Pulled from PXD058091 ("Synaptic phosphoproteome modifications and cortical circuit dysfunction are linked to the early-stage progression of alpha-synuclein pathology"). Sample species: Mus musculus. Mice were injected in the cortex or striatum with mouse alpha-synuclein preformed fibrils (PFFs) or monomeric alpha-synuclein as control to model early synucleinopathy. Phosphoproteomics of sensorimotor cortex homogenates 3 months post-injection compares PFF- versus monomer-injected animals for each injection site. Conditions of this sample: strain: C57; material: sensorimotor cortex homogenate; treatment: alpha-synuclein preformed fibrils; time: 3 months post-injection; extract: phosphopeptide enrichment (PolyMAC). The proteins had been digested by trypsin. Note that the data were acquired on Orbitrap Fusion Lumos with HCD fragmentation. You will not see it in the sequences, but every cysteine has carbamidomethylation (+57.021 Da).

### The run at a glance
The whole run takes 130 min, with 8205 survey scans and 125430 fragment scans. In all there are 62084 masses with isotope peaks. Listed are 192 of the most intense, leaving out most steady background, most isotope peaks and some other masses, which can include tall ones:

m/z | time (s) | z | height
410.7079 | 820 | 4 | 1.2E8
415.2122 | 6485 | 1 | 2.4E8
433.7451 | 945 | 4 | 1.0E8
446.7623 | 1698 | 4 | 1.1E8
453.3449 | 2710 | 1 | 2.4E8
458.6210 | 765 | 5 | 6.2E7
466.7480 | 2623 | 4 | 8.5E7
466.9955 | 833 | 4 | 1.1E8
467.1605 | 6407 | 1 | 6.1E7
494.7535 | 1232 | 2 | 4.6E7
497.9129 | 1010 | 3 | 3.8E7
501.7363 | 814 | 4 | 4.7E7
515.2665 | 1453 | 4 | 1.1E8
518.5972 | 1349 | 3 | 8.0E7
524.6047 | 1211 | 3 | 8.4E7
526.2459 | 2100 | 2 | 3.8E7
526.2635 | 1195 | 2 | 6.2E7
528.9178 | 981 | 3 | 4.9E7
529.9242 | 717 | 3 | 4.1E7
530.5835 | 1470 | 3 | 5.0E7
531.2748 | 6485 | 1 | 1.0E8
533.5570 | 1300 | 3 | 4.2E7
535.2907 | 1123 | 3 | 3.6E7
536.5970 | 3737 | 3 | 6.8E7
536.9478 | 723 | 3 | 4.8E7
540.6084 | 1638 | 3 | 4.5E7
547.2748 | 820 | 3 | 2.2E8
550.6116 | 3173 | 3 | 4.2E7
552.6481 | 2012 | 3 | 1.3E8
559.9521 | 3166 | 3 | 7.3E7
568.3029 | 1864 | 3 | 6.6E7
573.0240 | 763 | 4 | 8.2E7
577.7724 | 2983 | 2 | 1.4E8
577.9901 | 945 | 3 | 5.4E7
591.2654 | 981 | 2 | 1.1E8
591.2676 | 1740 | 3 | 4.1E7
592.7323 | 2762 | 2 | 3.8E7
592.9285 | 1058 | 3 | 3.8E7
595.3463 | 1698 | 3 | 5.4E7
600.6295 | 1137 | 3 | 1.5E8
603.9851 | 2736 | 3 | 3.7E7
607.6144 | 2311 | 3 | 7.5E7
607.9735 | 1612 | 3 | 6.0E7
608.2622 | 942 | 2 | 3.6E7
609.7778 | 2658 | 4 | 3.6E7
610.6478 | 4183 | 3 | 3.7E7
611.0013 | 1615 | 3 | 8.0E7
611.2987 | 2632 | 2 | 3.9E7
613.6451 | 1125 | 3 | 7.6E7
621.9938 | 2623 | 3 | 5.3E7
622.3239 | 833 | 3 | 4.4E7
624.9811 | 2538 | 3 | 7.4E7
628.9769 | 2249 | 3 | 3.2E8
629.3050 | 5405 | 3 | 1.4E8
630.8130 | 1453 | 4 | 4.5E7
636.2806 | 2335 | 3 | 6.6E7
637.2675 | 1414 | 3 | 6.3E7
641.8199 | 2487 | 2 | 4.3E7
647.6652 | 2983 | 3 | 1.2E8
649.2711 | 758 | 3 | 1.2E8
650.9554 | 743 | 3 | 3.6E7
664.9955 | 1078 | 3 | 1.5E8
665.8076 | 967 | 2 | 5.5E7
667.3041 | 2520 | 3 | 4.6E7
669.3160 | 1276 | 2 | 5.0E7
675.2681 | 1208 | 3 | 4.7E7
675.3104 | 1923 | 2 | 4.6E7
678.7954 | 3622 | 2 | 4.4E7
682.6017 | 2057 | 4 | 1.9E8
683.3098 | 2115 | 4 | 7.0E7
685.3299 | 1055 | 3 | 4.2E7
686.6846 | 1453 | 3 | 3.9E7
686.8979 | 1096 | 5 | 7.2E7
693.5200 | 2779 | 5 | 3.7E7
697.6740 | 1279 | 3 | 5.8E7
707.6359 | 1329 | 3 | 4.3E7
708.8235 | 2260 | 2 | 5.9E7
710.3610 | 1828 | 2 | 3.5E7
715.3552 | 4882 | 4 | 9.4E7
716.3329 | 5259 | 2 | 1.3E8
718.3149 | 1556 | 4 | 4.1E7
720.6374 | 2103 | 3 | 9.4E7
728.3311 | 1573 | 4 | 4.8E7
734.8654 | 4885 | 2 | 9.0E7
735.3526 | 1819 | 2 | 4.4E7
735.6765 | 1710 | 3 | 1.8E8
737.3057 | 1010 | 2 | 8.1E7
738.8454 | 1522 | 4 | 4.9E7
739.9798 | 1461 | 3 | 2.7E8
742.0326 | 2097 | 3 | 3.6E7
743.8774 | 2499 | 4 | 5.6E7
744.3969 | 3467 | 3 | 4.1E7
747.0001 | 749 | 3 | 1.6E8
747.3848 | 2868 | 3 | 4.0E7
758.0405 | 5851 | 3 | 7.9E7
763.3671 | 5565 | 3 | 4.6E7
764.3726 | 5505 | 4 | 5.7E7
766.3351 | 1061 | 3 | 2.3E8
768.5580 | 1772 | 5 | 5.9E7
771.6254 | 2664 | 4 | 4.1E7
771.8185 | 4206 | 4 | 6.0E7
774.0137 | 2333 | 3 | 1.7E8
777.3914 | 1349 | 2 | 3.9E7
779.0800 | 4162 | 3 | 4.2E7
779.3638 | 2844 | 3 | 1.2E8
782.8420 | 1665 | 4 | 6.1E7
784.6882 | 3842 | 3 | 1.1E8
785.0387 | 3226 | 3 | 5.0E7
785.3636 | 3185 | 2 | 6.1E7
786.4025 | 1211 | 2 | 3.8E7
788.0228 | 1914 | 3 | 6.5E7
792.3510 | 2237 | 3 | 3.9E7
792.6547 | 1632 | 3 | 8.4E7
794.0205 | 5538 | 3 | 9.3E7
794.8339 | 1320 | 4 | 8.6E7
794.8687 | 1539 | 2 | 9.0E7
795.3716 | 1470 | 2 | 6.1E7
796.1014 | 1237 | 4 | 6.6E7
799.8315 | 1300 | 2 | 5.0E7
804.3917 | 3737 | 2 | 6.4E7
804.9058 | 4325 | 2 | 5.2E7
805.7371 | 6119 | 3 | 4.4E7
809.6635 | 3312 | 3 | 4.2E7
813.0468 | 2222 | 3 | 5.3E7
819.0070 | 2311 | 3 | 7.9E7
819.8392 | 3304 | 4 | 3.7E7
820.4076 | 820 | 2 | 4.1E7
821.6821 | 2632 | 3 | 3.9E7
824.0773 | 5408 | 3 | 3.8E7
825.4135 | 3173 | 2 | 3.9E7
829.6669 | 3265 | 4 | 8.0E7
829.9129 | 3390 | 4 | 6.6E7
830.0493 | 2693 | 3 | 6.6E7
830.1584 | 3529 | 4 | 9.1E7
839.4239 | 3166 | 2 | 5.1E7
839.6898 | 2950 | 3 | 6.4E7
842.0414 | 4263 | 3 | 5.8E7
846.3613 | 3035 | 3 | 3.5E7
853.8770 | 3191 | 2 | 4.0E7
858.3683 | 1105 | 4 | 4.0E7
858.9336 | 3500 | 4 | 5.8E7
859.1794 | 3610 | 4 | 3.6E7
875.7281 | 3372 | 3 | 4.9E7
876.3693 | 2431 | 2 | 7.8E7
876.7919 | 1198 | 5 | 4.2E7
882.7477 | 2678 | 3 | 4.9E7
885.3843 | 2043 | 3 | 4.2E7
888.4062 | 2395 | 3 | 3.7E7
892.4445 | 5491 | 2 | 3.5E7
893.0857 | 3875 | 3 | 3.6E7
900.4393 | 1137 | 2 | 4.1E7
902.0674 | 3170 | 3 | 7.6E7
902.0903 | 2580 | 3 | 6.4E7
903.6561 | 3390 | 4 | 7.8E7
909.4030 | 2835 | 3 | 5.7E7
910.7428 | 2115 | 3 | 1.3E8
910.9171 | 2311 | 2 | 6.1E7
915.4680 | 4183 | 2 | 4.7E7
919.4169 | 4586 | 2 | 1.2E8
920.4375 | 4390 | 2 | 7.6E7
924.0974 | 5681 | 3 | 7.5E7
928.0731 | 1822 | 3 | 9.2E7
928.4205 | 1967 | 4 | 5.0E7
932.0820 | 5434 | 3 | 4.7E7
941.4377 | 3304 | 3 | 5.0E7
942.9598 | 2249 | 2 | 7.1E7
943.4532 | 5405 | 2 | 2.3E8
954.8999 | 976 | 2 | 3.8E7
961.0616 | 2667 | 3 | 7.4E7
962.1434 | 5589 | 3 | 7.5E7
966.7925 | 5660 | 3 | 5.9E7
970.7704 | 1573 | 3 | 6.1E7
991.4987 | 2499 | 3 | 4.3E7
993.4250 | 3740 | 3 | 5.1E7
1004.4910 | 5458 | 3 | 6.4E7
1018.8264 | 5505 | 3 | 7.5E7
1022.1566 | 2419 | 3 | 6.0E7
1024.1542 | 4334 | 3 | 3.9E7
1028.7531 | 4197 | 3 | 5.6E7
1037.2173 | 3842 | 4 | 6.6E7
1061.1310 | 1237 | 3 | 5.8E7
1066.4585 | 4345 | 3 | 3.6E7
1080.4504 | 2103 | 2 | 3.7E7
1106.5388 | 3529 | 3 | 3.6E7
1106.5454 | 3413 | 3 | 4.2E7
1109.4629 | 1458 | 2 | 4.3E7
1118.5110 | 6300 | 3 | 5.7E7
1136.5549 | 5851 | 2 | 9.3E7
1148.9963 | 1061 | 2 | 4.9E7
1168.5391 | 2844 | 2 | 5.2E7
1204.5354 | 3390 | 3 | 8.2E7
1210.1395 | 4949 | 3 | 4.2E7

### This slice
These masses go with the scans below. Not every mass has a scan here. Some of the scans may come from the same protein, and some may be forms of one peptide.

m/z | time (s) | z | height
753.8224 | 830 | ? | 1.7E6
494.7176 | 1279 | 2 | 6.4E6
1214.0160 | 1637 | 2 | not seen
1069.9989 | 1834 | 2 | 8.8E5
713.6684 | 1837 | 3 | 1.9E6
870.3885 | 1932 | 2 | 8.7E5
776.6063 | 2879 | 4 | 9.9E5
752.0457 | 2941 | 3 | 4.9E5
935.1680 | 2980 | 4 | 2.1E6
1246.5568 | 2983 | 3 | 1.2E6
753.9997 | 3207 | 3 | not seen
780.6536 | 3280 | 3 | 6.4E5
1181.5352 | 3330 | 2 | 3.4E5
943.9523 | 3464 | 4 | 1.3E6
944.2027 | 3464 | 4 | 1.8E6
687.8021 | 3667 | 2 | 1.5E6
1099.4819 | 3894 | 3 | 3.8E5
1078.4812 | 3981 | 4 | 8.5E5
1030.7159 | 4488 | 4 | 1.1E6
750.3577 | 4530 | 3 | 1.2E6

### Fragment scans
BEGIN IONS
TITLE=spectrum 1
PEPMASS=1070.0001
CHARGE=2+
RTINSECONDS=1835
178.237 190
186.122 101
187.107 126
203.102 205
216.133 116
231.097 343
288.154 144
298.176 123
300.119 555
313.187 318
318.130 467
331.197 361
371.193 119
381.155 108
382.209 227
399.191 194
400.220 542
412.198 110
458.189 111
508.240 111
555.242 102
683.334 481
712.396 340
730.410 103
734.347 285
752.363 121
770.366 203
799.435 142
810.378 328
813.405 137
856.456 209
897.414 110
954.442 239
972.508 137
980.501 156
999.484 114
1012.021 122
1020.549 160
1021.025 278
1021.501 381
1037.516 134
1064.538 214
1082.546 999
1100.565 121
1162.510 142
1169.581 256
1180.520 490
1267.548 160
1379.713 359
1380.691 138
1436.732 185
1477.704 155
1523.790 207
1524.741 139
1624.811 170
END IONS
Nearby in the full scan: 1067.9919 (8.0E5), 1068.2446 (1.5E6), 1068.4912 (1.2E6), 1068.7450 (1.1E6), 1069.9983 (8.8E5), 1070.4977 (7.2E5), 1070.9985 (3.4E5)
Proposed peptide: TESVTSGPLSPEGSPSKS[+79.9663]PSK
Certainty: probable
Other possibilities: none
Peak annotations: 187.107: int(SV) | 203.102: a2 | 216.133: y2-H2O | 231.097: b2 | 288.154: int(SVT) | 298.176: int(PLS) | 300.119: b3-H2O | 313.187: y3-H2O | 318.130: b3 | 331.197: y3 | 399.191: b4-H2O | 400.220: y4-H3PO4 | 555.242: int(PEGSPS) | 712.396: y7-H3PO4 | 799.435: y8-H3PO4 | 810.378: y7 | 856.456: y9-H3PO4 | 897.414: y8 | 954.442: y9 | 1021.025: prec-H3PO4 2+ | 1082.546: y11-H3PO4 | 1162.510: y11-H2O | 1169.581: y12-H3PO4 | 1180.520: y11 | 1267.548: y12 | 1379.713: y14-H3PO4 | 1436.732: y15-H3PO4 | 1477.704: y14 | 1523.790: y16-H3PO4 | 1624.811: y17-H3PO4

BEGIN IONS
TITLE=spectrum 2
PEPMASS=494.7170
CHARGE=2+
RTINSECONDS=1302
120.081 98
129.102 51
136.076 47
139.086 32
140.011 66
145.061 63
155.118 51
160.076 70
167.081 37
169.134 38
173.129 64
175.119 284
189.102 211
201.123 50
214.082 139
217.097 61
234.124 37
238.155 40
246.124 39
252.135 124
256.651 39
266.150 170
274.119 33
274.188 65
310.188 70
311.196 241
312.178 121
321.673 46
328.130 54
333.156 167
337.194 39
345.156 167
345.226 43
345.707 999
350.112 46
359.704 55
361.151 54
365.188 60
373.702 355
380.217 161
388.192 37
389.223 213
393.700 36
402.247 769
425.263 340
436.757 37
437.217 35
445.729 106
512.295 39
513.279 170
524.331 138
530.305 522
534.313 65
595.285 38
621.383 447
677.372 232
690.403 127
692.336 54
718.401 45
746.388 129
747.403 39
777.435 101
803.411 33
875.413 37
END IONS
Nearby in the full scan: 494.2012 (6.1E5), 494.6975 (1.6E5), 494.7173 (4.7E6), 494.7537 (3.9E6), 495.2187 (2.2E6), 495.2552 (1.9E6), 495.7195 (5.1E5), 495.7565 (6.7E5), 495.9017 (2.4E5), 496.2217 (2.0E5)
Proposed peptide: SGS[+79.9663]FQGAVR
Certainty: confident
Other possibilities: none
Peak annotations: 120.081: imm F | 145.061: b2 | 175.119: y1 | 214.082: b3-H3PO4 | 274.188: y2 | 333.156: int(FQG) | 345.226: y3 | 361.151: b4-H3PO4 | 373.702: y7-H3PO4 2+ | 402.247: y4 | 445.729: prec-H3PO4 2+ | 513.279: y5-NH3 | 530.305: y5 | 677.372: y6 | 746.388: y7-H3PO4 | 803.411: y8-H3PO4

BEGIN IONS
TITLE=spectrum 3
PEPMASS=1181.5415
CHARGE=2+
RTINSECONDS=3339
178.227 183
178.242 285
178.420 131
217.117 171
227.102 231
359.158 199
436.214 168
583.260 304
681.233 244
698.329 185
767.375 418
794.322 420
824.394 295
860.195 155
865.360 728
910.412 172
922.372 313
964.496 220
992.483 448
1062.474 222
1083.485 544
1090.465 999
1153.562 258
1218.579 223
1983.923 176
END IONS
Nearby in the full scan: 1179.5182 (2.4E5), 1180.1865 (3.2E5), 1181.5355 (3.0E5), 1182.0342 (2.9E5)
Proposed peptide: RGS[+79.9663]GQDLAGPAPETLEQTEGATP
Certainty: probable
Other possibilities: none
Peak annotations: 217.117: y2 | 227.102: int(PE) | 359.158: int(EQT) | 583.260: b6-H3PO4 | 681.233: b6 | 698.329: int(PETLEQ) | 767.375: b8-H3PO4 | 794.322: b7 | 824.394: b9-H3PO4 | 865.360: b8 | 922.372: b9 | 992.483: b11-H3PO4 | 1062.474: a11 | 1090.465: b11 | 1218.579: b13-H3PO4

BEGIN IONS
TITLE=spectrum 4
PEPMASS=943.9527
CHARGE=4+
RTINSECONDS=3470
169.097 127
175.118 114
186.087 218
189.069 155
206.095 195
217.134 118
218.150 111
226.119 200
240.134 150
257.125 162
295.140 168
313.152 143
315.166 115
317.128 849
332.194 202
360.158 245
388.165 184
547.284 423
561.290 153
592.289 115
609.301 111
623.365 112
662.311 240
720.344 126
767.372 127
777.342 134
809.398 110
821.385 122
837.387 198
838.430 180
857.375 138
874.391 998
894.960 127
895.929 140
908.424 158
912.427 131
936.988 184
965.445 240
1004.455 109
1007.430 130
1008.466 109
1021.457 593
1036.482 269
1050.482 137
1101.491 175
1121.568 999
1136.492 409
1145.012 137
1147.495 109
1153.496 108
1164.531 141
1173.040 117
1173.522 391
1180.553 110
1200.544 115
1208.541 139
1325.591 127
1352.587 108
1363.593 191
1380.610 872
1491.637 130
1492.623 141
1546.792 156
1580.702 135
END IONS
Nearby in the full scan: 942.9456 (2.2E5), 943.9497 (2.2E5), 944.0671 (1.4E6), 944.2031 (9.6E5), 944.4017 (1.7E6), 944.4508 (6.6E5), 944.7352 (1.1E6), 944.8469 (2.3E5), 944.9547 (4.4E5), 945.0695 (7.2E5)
Proposed peptide: GS[+79.9663]PGSIQGTPCPGTQLGPQPAASPSQLPADQSPHTLR
Certainty: unlikely
Other possibilities: GSPGS[+79.9663]IQGTPCPGTQLGPQPAASPSQLPADQSPHTLR (unlikely); GSPGSIQGT[+79.9663]PCPGTQLGPQPAASPSQLPADQSPHTLR (unlikely)
The site of the modification is ambiguous.
Peak annotations (first sequence): 175.118: y1 | 561.290: y10 2+ | 609.301: b7-H3PO4 | 623.365: y5 | 767.372: b9-H3PO4 | 936.988: y18 2+ | 1121.568: y10 | 1546.792: y14

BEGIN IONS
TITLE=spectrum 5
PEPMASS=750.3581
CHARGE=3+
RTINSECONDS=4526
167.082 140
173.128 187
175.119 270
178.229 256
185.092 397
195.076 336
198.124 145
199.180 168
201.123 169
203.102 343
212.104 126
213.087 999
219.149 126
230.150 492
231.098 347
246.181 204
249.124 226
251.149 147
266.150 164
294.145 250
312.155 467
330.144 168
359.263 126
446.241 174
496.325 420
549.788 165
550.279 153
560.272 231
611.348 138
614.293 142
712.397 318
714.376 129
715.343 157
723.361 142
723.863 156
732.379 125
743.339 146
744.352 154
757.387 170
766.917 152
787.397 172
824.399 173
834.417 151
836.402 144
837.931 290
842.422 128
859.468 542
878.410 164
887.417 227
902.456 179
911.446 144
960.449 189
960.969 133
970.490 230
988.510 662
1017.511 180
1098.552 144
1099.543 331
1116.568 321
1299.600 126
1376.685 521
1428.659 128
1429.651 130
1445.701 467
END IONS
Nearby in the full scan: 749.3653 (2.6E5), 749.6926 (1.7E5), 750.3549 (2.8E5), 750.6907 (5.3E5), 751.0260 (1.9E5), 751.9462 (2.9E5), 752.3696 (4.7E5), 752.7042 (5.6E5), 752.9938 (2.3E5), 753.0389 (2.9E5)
Proposed peptide: ETVFTKS[+79.9663]PYQEFTDHLVK
Certainty: confident
Other possibilities: none
Peak annotations: 173.128: int(TV-CO) | 201.123: int(TV) | 203.102: a2 | 213.087: b2-H2O | 230.150: int(TK) | 231.098: b2 | 246.181: y2 | 249.124: int(FT) | 251.149: int(HL) | 312.155: b3-H2O | 359.263: y3 | 496.325: y4 | 549.788: y9-H2O 2+ | 550.279: y9-NH3 2+ | 560.272: b5-H2O | 611.348: y5 | 712.397: y6 | 723.361: y12-H3PO4 2+ | 723.863: y12-H3PO4 2+ iso1 | 744.352: prec-H2O 3+ | 787.397: y13-H3PO4 2+ | 837.931: y14-H3PO4 2+ | 859.468: y7 | 878.410: y14-NH3 2+ | 960.449: y15 2+ | 970.490: y8-H2O | 988.510: y8 | 1098.552: y9-H2O | 1099.543: y9-NH3 | 1116.568: y9 | 1376.685: y11 | 1445.701: y12-H3PO4

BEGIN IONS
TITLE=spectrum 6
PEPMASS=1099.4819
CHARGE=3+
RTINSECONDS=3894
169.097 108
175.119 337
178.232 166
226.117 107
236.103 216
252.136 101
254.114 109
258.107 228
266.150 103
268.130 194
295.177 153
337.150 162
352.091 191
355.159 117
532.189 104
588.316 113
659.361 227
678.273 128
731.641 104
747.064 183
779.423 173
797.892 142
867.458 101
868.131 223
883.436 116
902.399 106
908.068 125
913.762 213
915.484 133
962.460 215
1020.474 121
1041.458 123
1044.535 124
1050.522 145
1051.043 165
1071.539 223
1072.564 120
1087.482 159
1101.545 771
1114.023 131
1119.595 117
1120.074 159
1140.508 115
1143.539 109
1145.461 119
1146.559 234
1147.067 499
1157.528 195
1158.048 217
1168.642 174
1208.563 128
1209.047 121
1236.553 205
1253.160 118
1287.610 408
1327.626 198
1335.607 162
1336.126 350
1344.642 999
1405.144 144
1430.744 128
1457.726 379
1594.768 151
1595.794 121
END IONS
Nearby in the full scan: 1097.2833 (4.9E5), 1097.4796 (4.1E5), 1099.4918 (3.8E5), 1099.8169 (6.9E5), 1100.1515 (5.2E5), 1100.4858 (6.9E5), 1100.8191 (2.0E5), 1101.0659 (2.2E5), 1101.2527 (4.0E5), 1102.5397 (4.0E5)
Proposed peptide: SSTPSS[+79.9663]PTGTSSTDSGGQHLGWGEQQGQWLR
Certainty: unlikely
Other possibilities: SST[+79.9663]PSSPTGTSSTDSGGQHLGWGEQQGQWLR (unlikely); S[+79.9663]STPSSPTGTSSTDSGGQHLGWGEQQGQWLR (unlikely); SS[+79.9663]TPSSPTGTSSTDSGGQHLGWGEQQGQWLR (unlikely)
The site of the modification is ambiguous.
Peak annotations (first sequence): 175.119: y1 | 258.107: b3-H2O | 352.091: int(PSS[+79.9663]) | 355.159: b4-H2O | 659.361: y5 | 797.892: y13 2+ | 915.484: y7 | 962.460: y17 2+ | 1041.458: y29 3+ | 1044.535: y8 | 1101.545: y9 | 1114.023: y20 2+ | 1157.528: y21 2+ | 1236.553: y23 2+ | 1287.610: y10 | 1327.626: y11-NH3 | 1335.607: y25 2+ | 1344.642: y11 | 1457.726: y12 | 1594.768: y13

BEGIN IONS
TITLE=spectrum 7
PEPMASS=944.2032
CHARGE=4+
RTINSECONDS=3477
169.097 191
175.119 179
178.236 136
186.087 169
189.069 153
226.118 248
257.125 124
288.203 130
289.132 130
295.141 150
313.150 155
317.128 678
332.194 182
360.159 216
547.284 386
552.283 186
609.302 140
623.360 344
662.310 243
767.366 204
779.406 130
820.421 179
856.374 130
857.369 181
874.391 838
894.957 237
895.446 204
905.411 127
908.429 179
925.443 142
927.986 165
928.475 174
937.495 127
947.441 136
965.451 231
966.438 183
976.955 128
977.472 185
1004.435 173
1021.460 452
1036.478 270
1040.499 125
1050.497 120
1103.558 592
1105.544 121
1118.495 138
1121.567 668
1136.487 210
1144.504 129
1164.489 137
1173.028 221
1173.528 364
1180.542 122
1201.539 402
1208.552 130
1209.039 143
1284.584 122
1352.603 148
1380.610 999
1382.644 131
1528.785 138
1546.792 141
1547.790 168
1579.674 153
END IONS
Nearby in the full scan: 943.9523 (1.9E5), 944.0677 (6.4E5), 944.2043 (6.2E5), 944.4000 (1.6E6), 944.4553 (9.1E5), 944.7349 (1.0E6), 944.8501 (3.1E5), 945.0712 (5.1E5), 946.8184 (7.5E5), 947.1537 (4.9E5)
Proposed peptide: GSPGSIQGTPCPGTQLGPQPAASPSQLPADQS[+79.9663]PHTLR as its M+1 isotope
Certainty: possible
Other possibilities: none
Peak annotations: 175.119: y1 | 288.203: y2 | 552.283: y10-H3PO4 2+ | 609.302: b7-H2O | 623.360: y5 | 767.366: b9-H2O | 927.986: y18-H3PO4 2+ | 976.955: y18 2+ | 1103.558: y10-H3PO4 | 1201.539: y10 | 1528.785: y14-H3PO4

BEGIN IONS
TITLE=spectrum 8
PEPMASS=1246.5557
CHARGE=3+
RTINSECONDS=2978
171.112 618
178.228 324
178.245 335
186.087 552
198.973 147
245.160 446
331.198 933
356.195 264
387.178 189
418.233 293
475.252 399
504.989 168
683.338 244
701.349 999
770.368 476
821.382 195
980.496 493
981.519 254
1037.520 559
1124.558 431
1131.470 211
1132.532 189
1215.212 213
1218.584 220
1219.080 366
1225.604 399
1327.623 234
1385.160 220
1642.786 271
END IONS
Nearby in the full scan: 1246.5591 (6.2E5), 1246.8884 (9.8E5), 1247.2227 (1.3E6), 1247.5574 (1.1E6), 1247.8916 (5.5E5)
Proposed peptide: GLGQMTTNADTDGDSYKDKTESVTSGPLS[+79.9663]PEGSPSK
Certainty: probable
Other possibilities: none
Peak annotations: 171.112: b2 | 186.087: int(GQ) | 331.198: y3 | 356.195: b4 | 418.233: y4 | 475.252: y5 | 683.338: y7-H2O | 701.349: y7 | 770.368: y8-H3PO4 | 980.496: y10-H3PO4 | 1037.520: y11-H3PO4 | 1124.558: y12-H3PO4 | 1225.604: y13-H3PO4

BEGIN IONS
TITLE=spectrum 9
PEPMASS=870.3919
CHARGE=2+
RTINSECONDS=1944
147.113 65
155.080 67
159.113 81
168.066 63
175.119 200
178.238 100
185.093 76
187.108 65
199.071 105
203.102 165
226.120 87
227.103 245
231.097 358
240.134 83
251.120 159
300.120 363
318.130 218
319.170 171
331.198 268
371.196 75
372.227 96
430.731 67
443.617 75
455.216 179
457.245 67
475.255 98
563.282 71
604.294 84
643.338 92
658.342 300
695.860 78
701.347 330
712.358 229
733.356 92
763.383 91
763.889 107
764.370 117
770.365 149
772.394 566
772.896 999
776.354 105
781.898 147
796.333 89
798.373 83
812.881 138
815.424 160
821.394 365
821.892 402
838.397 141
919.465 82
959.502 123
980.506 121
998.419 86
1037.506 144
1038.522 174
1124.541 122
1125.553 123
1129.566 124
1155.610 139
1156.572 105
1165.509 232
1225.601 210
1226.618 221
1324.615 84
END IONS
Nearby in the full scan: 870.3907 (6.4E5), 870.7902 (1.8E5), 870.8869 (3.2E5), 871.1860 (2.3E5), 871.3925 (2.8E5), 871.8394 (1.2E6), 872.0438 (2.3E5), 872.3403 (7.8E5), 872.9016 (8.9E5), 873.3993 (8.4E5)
Against scan 1, this peptide measures about 399.22 Da lighter. Recurring here: that scan's b2, b3 and y3.
Proposed peptide: TESVTSGPLS[+79.9663]PEGSPSK
Certainty: confident
Other possibilities: none
Peak annotations: 147.113: y1 | 203.102: a2 | 231.097: b2 | 300.120: b3-H2O | 318.130: b3 | 331.198: y3 | 457.245: y5-H2O | 475.255: y5 | 604.294: y6 | 701.347: y7 | 770.365: y8-H3PO4 | 980.506: y10-H3PO4 | 1225.601: y13-H3PO4

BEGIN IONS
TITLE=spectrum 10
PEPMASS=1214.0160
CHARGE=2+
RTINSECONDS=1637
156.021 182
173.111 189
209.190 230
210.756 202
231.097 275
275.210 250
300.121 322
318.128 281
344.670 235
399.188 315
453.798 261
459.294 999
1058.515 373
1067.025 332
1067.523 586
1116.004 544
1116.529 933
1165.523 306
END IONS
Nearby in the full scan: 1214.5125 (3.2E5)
Proposed peptide: TESVTSGPLS[+79.9663]PEGS[+79.9663]PSKS[+79.9663]PSKK
Certainty: unlikely
Other possibilities: TESVTSGPLS[+79.9663]PEGSPS[+79.9663]KS[+79.9663]PSKK (unlikely); TESVTSGPLSPEGS[+79.9663]PS[+79.9663]KS[+79.9663]PSKK (unlikely); TESVTS[+79.9663]GPLSPEGS[+79.9663]PSKS[+79.9663]PSKK (unlikely)
The site of the modification is ambiguous.
Peak annotations (first sequence): 231.097: b2 | 275.210: y2 | 300.121: b3-H2O | 318.128: b3 | 399.188: b4-H2O | 459.294: y4

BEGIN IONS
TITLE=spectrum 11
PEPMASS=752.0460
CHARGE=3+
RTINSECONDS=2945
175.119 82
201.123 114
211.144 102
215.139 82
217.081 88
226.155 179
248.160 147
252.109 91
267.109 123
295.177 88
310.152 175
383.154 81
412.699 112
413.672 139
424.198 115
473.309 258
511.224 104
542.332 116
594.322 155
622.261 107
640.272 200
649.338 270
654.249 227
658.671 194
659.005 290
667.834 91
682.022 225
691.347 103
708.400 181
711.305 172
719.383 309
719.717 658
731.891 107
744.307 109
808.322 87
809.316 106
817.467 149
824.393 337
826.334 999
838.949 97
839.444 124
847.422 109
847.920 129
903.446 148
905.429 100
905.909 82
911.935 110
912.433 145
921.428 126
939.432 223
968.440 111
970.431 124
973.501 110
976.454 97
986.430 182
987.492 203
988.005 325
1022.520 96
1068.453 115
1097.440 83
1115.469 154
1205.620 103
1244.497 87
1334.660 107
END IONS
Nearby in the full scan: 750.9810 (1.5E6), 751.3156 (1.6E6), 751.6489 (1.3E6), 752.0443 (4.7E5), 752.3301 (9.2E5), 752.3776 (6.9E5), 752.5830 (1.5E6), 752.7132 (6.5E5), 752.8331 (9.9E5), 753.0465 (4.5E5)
Proposed peptide: LPS[+79.9663]AETLKETSLGRPSCVTK
Certainty: probable
Other possibilities: none
Peak annotations: 211.144: b2 | 248.160: y2 | 594.322: y11-H2O 2+ | 667.834: y12 2+ | 691.347: y6 | 719.383: prec-H3PO4 3+ | 719.717: prec-H3PO4 3+ iso1 | 731.891: y13 2+ | 838.949: y15 2+ | 839.444: y15 2+ iso1 | 973.501: y18-H3PO4 2+ | 1205.620: y11 | 1334.660: y12

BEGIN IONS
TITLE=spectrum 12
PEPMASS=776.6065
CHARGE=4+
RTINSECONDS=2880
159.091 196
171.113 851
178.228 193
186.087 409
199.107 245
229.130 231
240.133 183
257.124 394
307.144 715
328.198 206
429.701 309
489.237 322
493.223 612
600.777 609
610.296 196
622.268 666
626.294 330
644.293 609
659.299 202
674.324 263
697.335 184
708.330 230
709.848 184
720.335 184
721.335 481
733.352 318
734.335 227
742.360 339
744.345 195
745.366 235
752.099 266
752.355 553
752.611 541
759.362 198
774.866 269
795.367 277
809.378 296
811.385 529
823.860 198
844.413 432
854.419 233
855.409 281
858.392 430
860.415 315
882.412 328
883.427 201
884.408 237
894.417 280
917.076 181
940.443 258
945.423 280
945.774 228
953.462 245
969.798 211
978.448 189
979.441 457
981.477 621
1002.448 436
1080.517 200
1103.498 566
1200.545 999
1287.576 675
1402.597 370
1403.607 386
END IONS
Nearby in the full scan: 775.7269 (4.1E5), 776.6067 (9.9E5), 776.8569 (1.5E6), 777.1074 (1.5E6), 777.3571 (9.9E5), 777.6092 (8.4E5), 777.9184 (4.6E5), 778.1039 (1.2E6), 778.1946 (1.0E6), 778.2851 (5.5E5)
Proposed peptide: VAGGASASSRHPS[+79.9663]IETLDSPTGSHVEWCK
Certainty: unlikely
Other possibilities: VAGGAS[+79.9663]ASSRHPSIETLDSPTGSHVEWCK (unlikely); VAGGASAS[+79.9663]SRHPSIETLDSPTGSHVEWCK (unlikely); VAGGASASS[+79.9663]RHPSIETLDSPTGSHVEWCK (unlikely)
The site of the modification is ambiguous.
Peak annotations (first sequence): 159.091: imm W | 171.113: b2 | 186.087: int(AGG) | 199.107: int(PT) | 257.124: int(AGGA) | 307.144: y2 | 429.701: y6 2+ | 493.223: y3 | 600.777: y10 2+ | 622.268: y4 | 644.293: y11 2+ | 720.335: b22 3+ | 721.335: y5 | 744.345: b15 2+ | 858.392: y6 | 945.423: y7 | 978.448: y27 3+ | 981.477: b11 | 1002.448: y8 | 1103.498: y9 | 1200.545: y10 | 1287.576: y11 | 1402.597: y12 | 1403.607: y12 iso1

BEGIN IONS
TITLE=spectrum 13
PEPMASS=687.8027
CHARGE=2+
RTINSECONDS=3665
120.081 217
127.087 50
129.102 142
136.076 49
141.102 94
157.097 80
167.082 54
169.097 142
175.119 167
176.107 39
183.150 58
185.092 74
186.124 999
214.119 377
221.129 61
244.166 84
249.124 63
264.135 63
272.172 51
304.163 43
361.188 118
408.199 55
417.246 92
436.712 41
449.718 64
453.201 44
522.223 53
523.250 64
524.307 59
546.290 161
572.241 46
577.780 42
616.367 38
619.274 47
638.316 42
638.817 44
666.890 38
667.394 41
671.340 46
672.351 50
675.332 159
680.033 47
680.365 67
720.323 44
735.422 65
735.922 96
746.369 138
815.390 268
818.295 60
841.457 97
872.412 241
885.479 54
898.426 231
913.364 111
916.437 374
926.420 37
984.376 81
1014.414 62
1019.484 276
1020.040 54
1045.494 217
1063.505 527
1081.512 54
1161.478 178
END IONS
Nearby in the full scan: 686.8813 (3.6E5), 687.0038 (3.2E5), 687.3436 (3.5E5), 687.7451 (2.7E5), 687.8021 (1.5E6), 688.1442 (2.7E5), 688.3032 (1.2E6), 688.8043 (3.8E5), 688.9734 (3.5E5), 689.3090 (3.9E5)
Proposed peptide: NVFTS[+79.9663]AEELER
Certainty: confident
Other possibilities: none
Peak annotations: 120.081: imm F | 175.119: y1 | 186.124: a2 | 214.119: b2 | 221.129: int(FT-CO) | 249.124: int(FT) | 304.163: y2 | 361.188: b3 | 408.199: y7-H3PO4 2+ | 417.246: y3 | 546.290: y4 | 572.241: y9-H2O 2+ | 638.817: prec-H3PO4 2+ | 675.332: y5 | 746.369: y6 | 815.390: y7-H3PO4 | 913.364: y7 | 916.437: y8-H3PO4 | 1014.414: y8 | 1063.505: y9-H3PO4 | 1161.478: y9

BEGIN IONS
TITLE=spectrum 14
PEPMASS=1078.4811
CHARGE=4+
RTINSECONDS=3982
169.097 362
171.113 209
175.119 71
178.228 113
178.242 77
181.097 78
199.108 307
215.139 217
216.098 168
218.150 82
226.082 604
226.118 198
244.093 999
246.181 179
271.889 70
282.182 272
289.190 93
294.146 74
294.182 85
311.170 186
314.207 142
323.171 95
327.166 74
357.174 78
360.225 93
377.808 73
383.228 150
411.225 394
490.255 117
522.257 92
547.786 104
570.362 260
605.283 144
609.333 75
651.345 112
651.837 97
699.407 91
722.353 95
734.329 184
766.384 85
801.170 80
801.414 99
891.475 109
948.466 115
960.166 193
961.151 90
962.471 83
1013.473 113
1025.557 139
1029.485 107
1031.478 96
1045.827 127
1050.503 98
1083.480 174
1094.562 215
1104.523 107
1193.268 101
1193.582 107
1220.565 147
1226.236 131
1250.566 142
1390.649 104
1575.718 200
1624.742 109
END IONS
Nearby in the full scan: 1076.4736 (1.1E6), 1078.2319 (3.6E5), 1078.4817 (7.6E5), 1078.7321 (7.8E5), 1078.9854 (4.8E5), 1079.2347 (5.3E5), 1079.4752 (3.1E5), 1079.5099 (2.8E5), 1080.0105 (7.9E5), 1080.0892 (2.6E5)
Proposed peptide: ENIPT[+79.9663]PALEPQTT[+79.9663]VIHNPDGNKESTESSNTTIEDEDVK as its M+1 isotope
Certainty: unlikely
Other possibilities: ENIPT[+79.9663]PALEPQT[+79.9663]TVIHNPDGNKESTESSNTTIEDEDVK as its M+1 isotope (unlikely); ENIPT[+79.9663]PALEPQTTVIHNPDGNKES[+79.9663]TESSNTTIEDEDVK as its M+1 isotope (unlikely); ENIPT[+79.9663]PALEPQTTVIHNPDGNKESTES[+79.9663]SNTTIEDEDVK as its M+1 isotope (unlikely)
The site of the modification is ambiguous.
Peak annotations (first sequence): 216.098: a2 | 226.082: b2-H2O | 244.093: b2 | 246.181: y2 | 282.182: int(PAL) | 294.146: y5-H2O 2+ | 357.174: b3 | 411.225: int(PALE) | 490.255: y4 | 605.283: y5 | 734.329: y6 | 948.466: y8 | 1013.473: y18 2+ | 1031.478: y9-H2O | 1250.566: y11 | 1575.718: y28-H2O 2+ | 1624.742: y29-NH3 2+

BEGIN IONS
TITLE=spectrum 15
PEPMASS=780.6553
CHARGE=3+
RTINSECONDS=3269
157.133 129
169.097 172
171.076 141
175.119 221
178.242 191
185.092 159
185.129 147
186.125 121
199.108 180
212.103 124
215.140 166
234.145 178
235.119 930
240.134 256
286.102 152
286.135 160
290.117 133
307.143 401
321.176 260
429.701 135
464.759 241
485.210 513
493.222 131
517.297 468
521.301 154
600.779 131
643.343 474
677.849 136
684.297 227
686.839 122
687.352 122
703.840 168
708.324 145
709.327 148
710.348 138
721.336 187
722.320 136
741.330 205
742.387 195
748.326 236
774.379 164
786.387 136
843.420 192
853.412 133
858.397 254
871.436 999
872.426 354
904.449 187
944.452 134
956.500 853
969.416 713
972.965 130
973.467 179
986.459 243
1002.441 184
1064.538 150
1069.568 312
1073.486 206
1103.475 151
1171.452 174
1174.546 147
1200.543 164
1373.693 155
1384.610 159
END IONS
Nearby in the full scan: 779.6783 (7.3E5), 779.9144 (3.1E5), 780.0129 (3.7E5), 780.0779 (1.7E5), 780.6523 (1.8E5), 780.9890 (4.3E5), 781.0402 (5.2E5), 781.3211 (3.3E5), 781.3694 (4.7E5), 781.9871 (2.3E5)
Proposed peptide: HPS[+79.9663]IETLDS[+79.9663]PTGSHVEWCK
Certainty: likely
Other possibilities: HPSIET[+79.9663]LDS[+79.9663]PTGSHVEWCK (unlikely); HPS[+79.9663]IET[+79.9663]LDSPTGSHVEWCK (unlikely)
The site of the modification is ambiguous.
Peak annotations (first sequence): 235.119: b2 | 290.117: y2-NH3 | 307.143: y2 | 429.701: y6 2+ | 493.222: y3 | 600.779: y10 2+ | 721.336: y5 | 858.397: y6 | 1002.441: y8 | 1103.475: y9 | 1200.543: y10 | 1384.610: y12-H3PO4

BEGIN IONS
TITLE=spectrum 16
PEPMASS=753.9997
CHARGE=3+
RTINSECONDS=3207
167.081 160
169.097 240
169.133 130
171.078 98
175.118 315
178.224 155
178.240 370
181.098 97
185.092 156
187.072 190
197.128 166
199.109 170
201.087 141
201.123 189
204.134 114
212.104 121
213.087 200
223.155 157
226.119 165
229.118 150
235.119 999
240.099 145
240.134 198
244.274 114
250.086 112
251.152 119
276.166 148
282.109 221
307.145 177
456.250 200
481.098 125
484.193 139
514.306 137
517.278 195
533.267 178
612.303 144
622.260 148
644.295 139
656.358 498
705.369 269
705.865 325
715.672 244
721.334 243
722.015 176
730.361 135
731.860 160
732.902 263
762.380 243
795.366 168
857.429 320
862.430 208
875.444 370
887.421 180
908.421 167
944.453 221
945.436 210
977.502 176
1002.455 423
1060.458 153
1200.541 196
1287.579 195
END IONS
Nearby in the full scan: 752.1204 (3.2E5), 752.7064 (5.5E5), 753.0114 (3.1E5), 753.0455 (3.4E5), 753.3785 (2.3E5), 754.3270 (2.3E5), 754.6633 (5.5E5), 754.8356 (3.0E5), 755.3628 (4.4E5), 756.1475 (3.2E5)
Proposed peptide: HPS[+79.9663]IETLDSPTGSHVEWCK
Certainty: possible
Other possibilities: HPSIET[+79.9663]LDSPTGSHVEWCK (unlikely)
The site of the modification is ambiguous.
Peak annotations (first sequence): 235.119: b2 | 307.145: y2 | 622.260: y4 | 644.295: y11 2+ | 721.334: y5 | 945.436: y7 | 1002.455: y8 | 1200.541: y10 | 1287.579: y11

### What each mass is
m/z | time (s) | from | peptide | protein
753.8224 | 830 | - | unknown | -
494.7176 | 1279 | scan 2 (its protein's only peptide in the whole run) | SGS[+79.9663]FQGAVR | Atp2b3 (rests on one peptide)
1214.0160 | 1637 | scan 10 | TESVTSGPLS[+79.9663]PEGS[+79.9663]PSKS[+79.9663]PSKK (only a guess) | Add2, if the peptide is right
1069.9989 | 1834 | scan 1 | TESVTSGPLSPEGSPSKS[+79.9663]PSK | Add2
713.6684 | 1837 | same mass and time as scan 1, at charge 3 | TESVTSGPLSPEGSPSKS[+79.9663]PSK | Add2
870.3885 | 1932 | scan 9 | TESVTSGPLS[+79.9663]PEGSPSK | Add2
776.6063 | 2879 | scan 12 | VAGGASASSRHPS[+79.9663]IETLDSPTGSHVEWCK (site uncertain) | Mtmr1
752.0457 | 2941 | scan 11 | LPS[+79.9663]AETLKETSLGRPSCVTK | Tmem94
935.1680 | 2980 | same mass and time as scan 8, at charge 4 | GLGQMTTNADTDGDSYKDKTESVTSGPLS[+79.9663]PEGSPSK | Add2
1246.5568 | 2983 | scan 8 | GLGQMTTNADTDGDSYKDKTESVTSGPLS[+79.9663]PEGSPSK | Add2
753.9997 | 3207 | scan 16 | HPS[+79.9663]IETLDSPTGSHVEWCK (site uncertain) | Mtmr1
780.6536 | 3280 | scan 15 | HPS[+79.9663]IETLDS[+79.9663]PTGSHVEWCK (site uncertain) | Mtmr1
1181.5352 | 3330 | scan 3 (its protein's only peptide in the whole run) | RGS[+79.9663]GQDLAGPAPETLEQTEGATP | Pde7b (rests on one peptide)
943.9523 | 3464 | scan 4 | GS[+79.9663]PGSIQGTPCPGTQLGPQPAASPSQLPADQSPHTLR (only a guess) | Arhgap44, if the peptide is right
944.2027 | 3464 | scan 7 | GSPGSIQGTPCPGTQLGPQPAASPSQLPADQS[+79.9663]PHTLR as its M+1 isotope (uncertain) | Arhgap44, if the peptide is right
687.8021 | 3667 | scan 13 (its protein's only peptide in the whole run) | NVFTS[+79.9663]AEELER | Eva1a (or a close relative) (rests on one peptide)
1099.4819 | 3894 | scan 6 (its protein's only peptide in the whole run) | SSTPSS[+79.9663]PTGTSSTDSGGQHLGWGEQQGQWLR (only a guess) | Phka2, if the peptide is right (rests on one peptide)
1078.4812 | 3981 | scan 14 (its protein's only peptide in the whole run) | ENIPT[+79.9663]PALEPQTT[+79.9663]VIHNPDGNKESTESSNTTIEDEDVK as its M+1 isotope (only a guess) | Camk2d, if the peptide is right (rests on one peptide)
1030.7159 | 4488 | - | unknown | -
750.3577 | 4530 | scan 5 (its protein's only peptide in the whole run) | ETVFTKS[+79.9663]PYQEFTDHLVK | Rps2 (rests on one peptide)

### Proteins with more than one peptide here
- Scans 1, 8 and 9: 3 peptides of Beta-adducin (Add2, Q9QYB8). These scans cover residues 664-703 of its 725 residues. Scan 10 may belong here too.
- Scans 12, 15 and 16: 2 peptides of Phosphatidylinositol-3-phosphate phosphatase MTMR1 (Mtmr1, Q9Z2C4). These scans cover residues 35-63 of its 669 residues.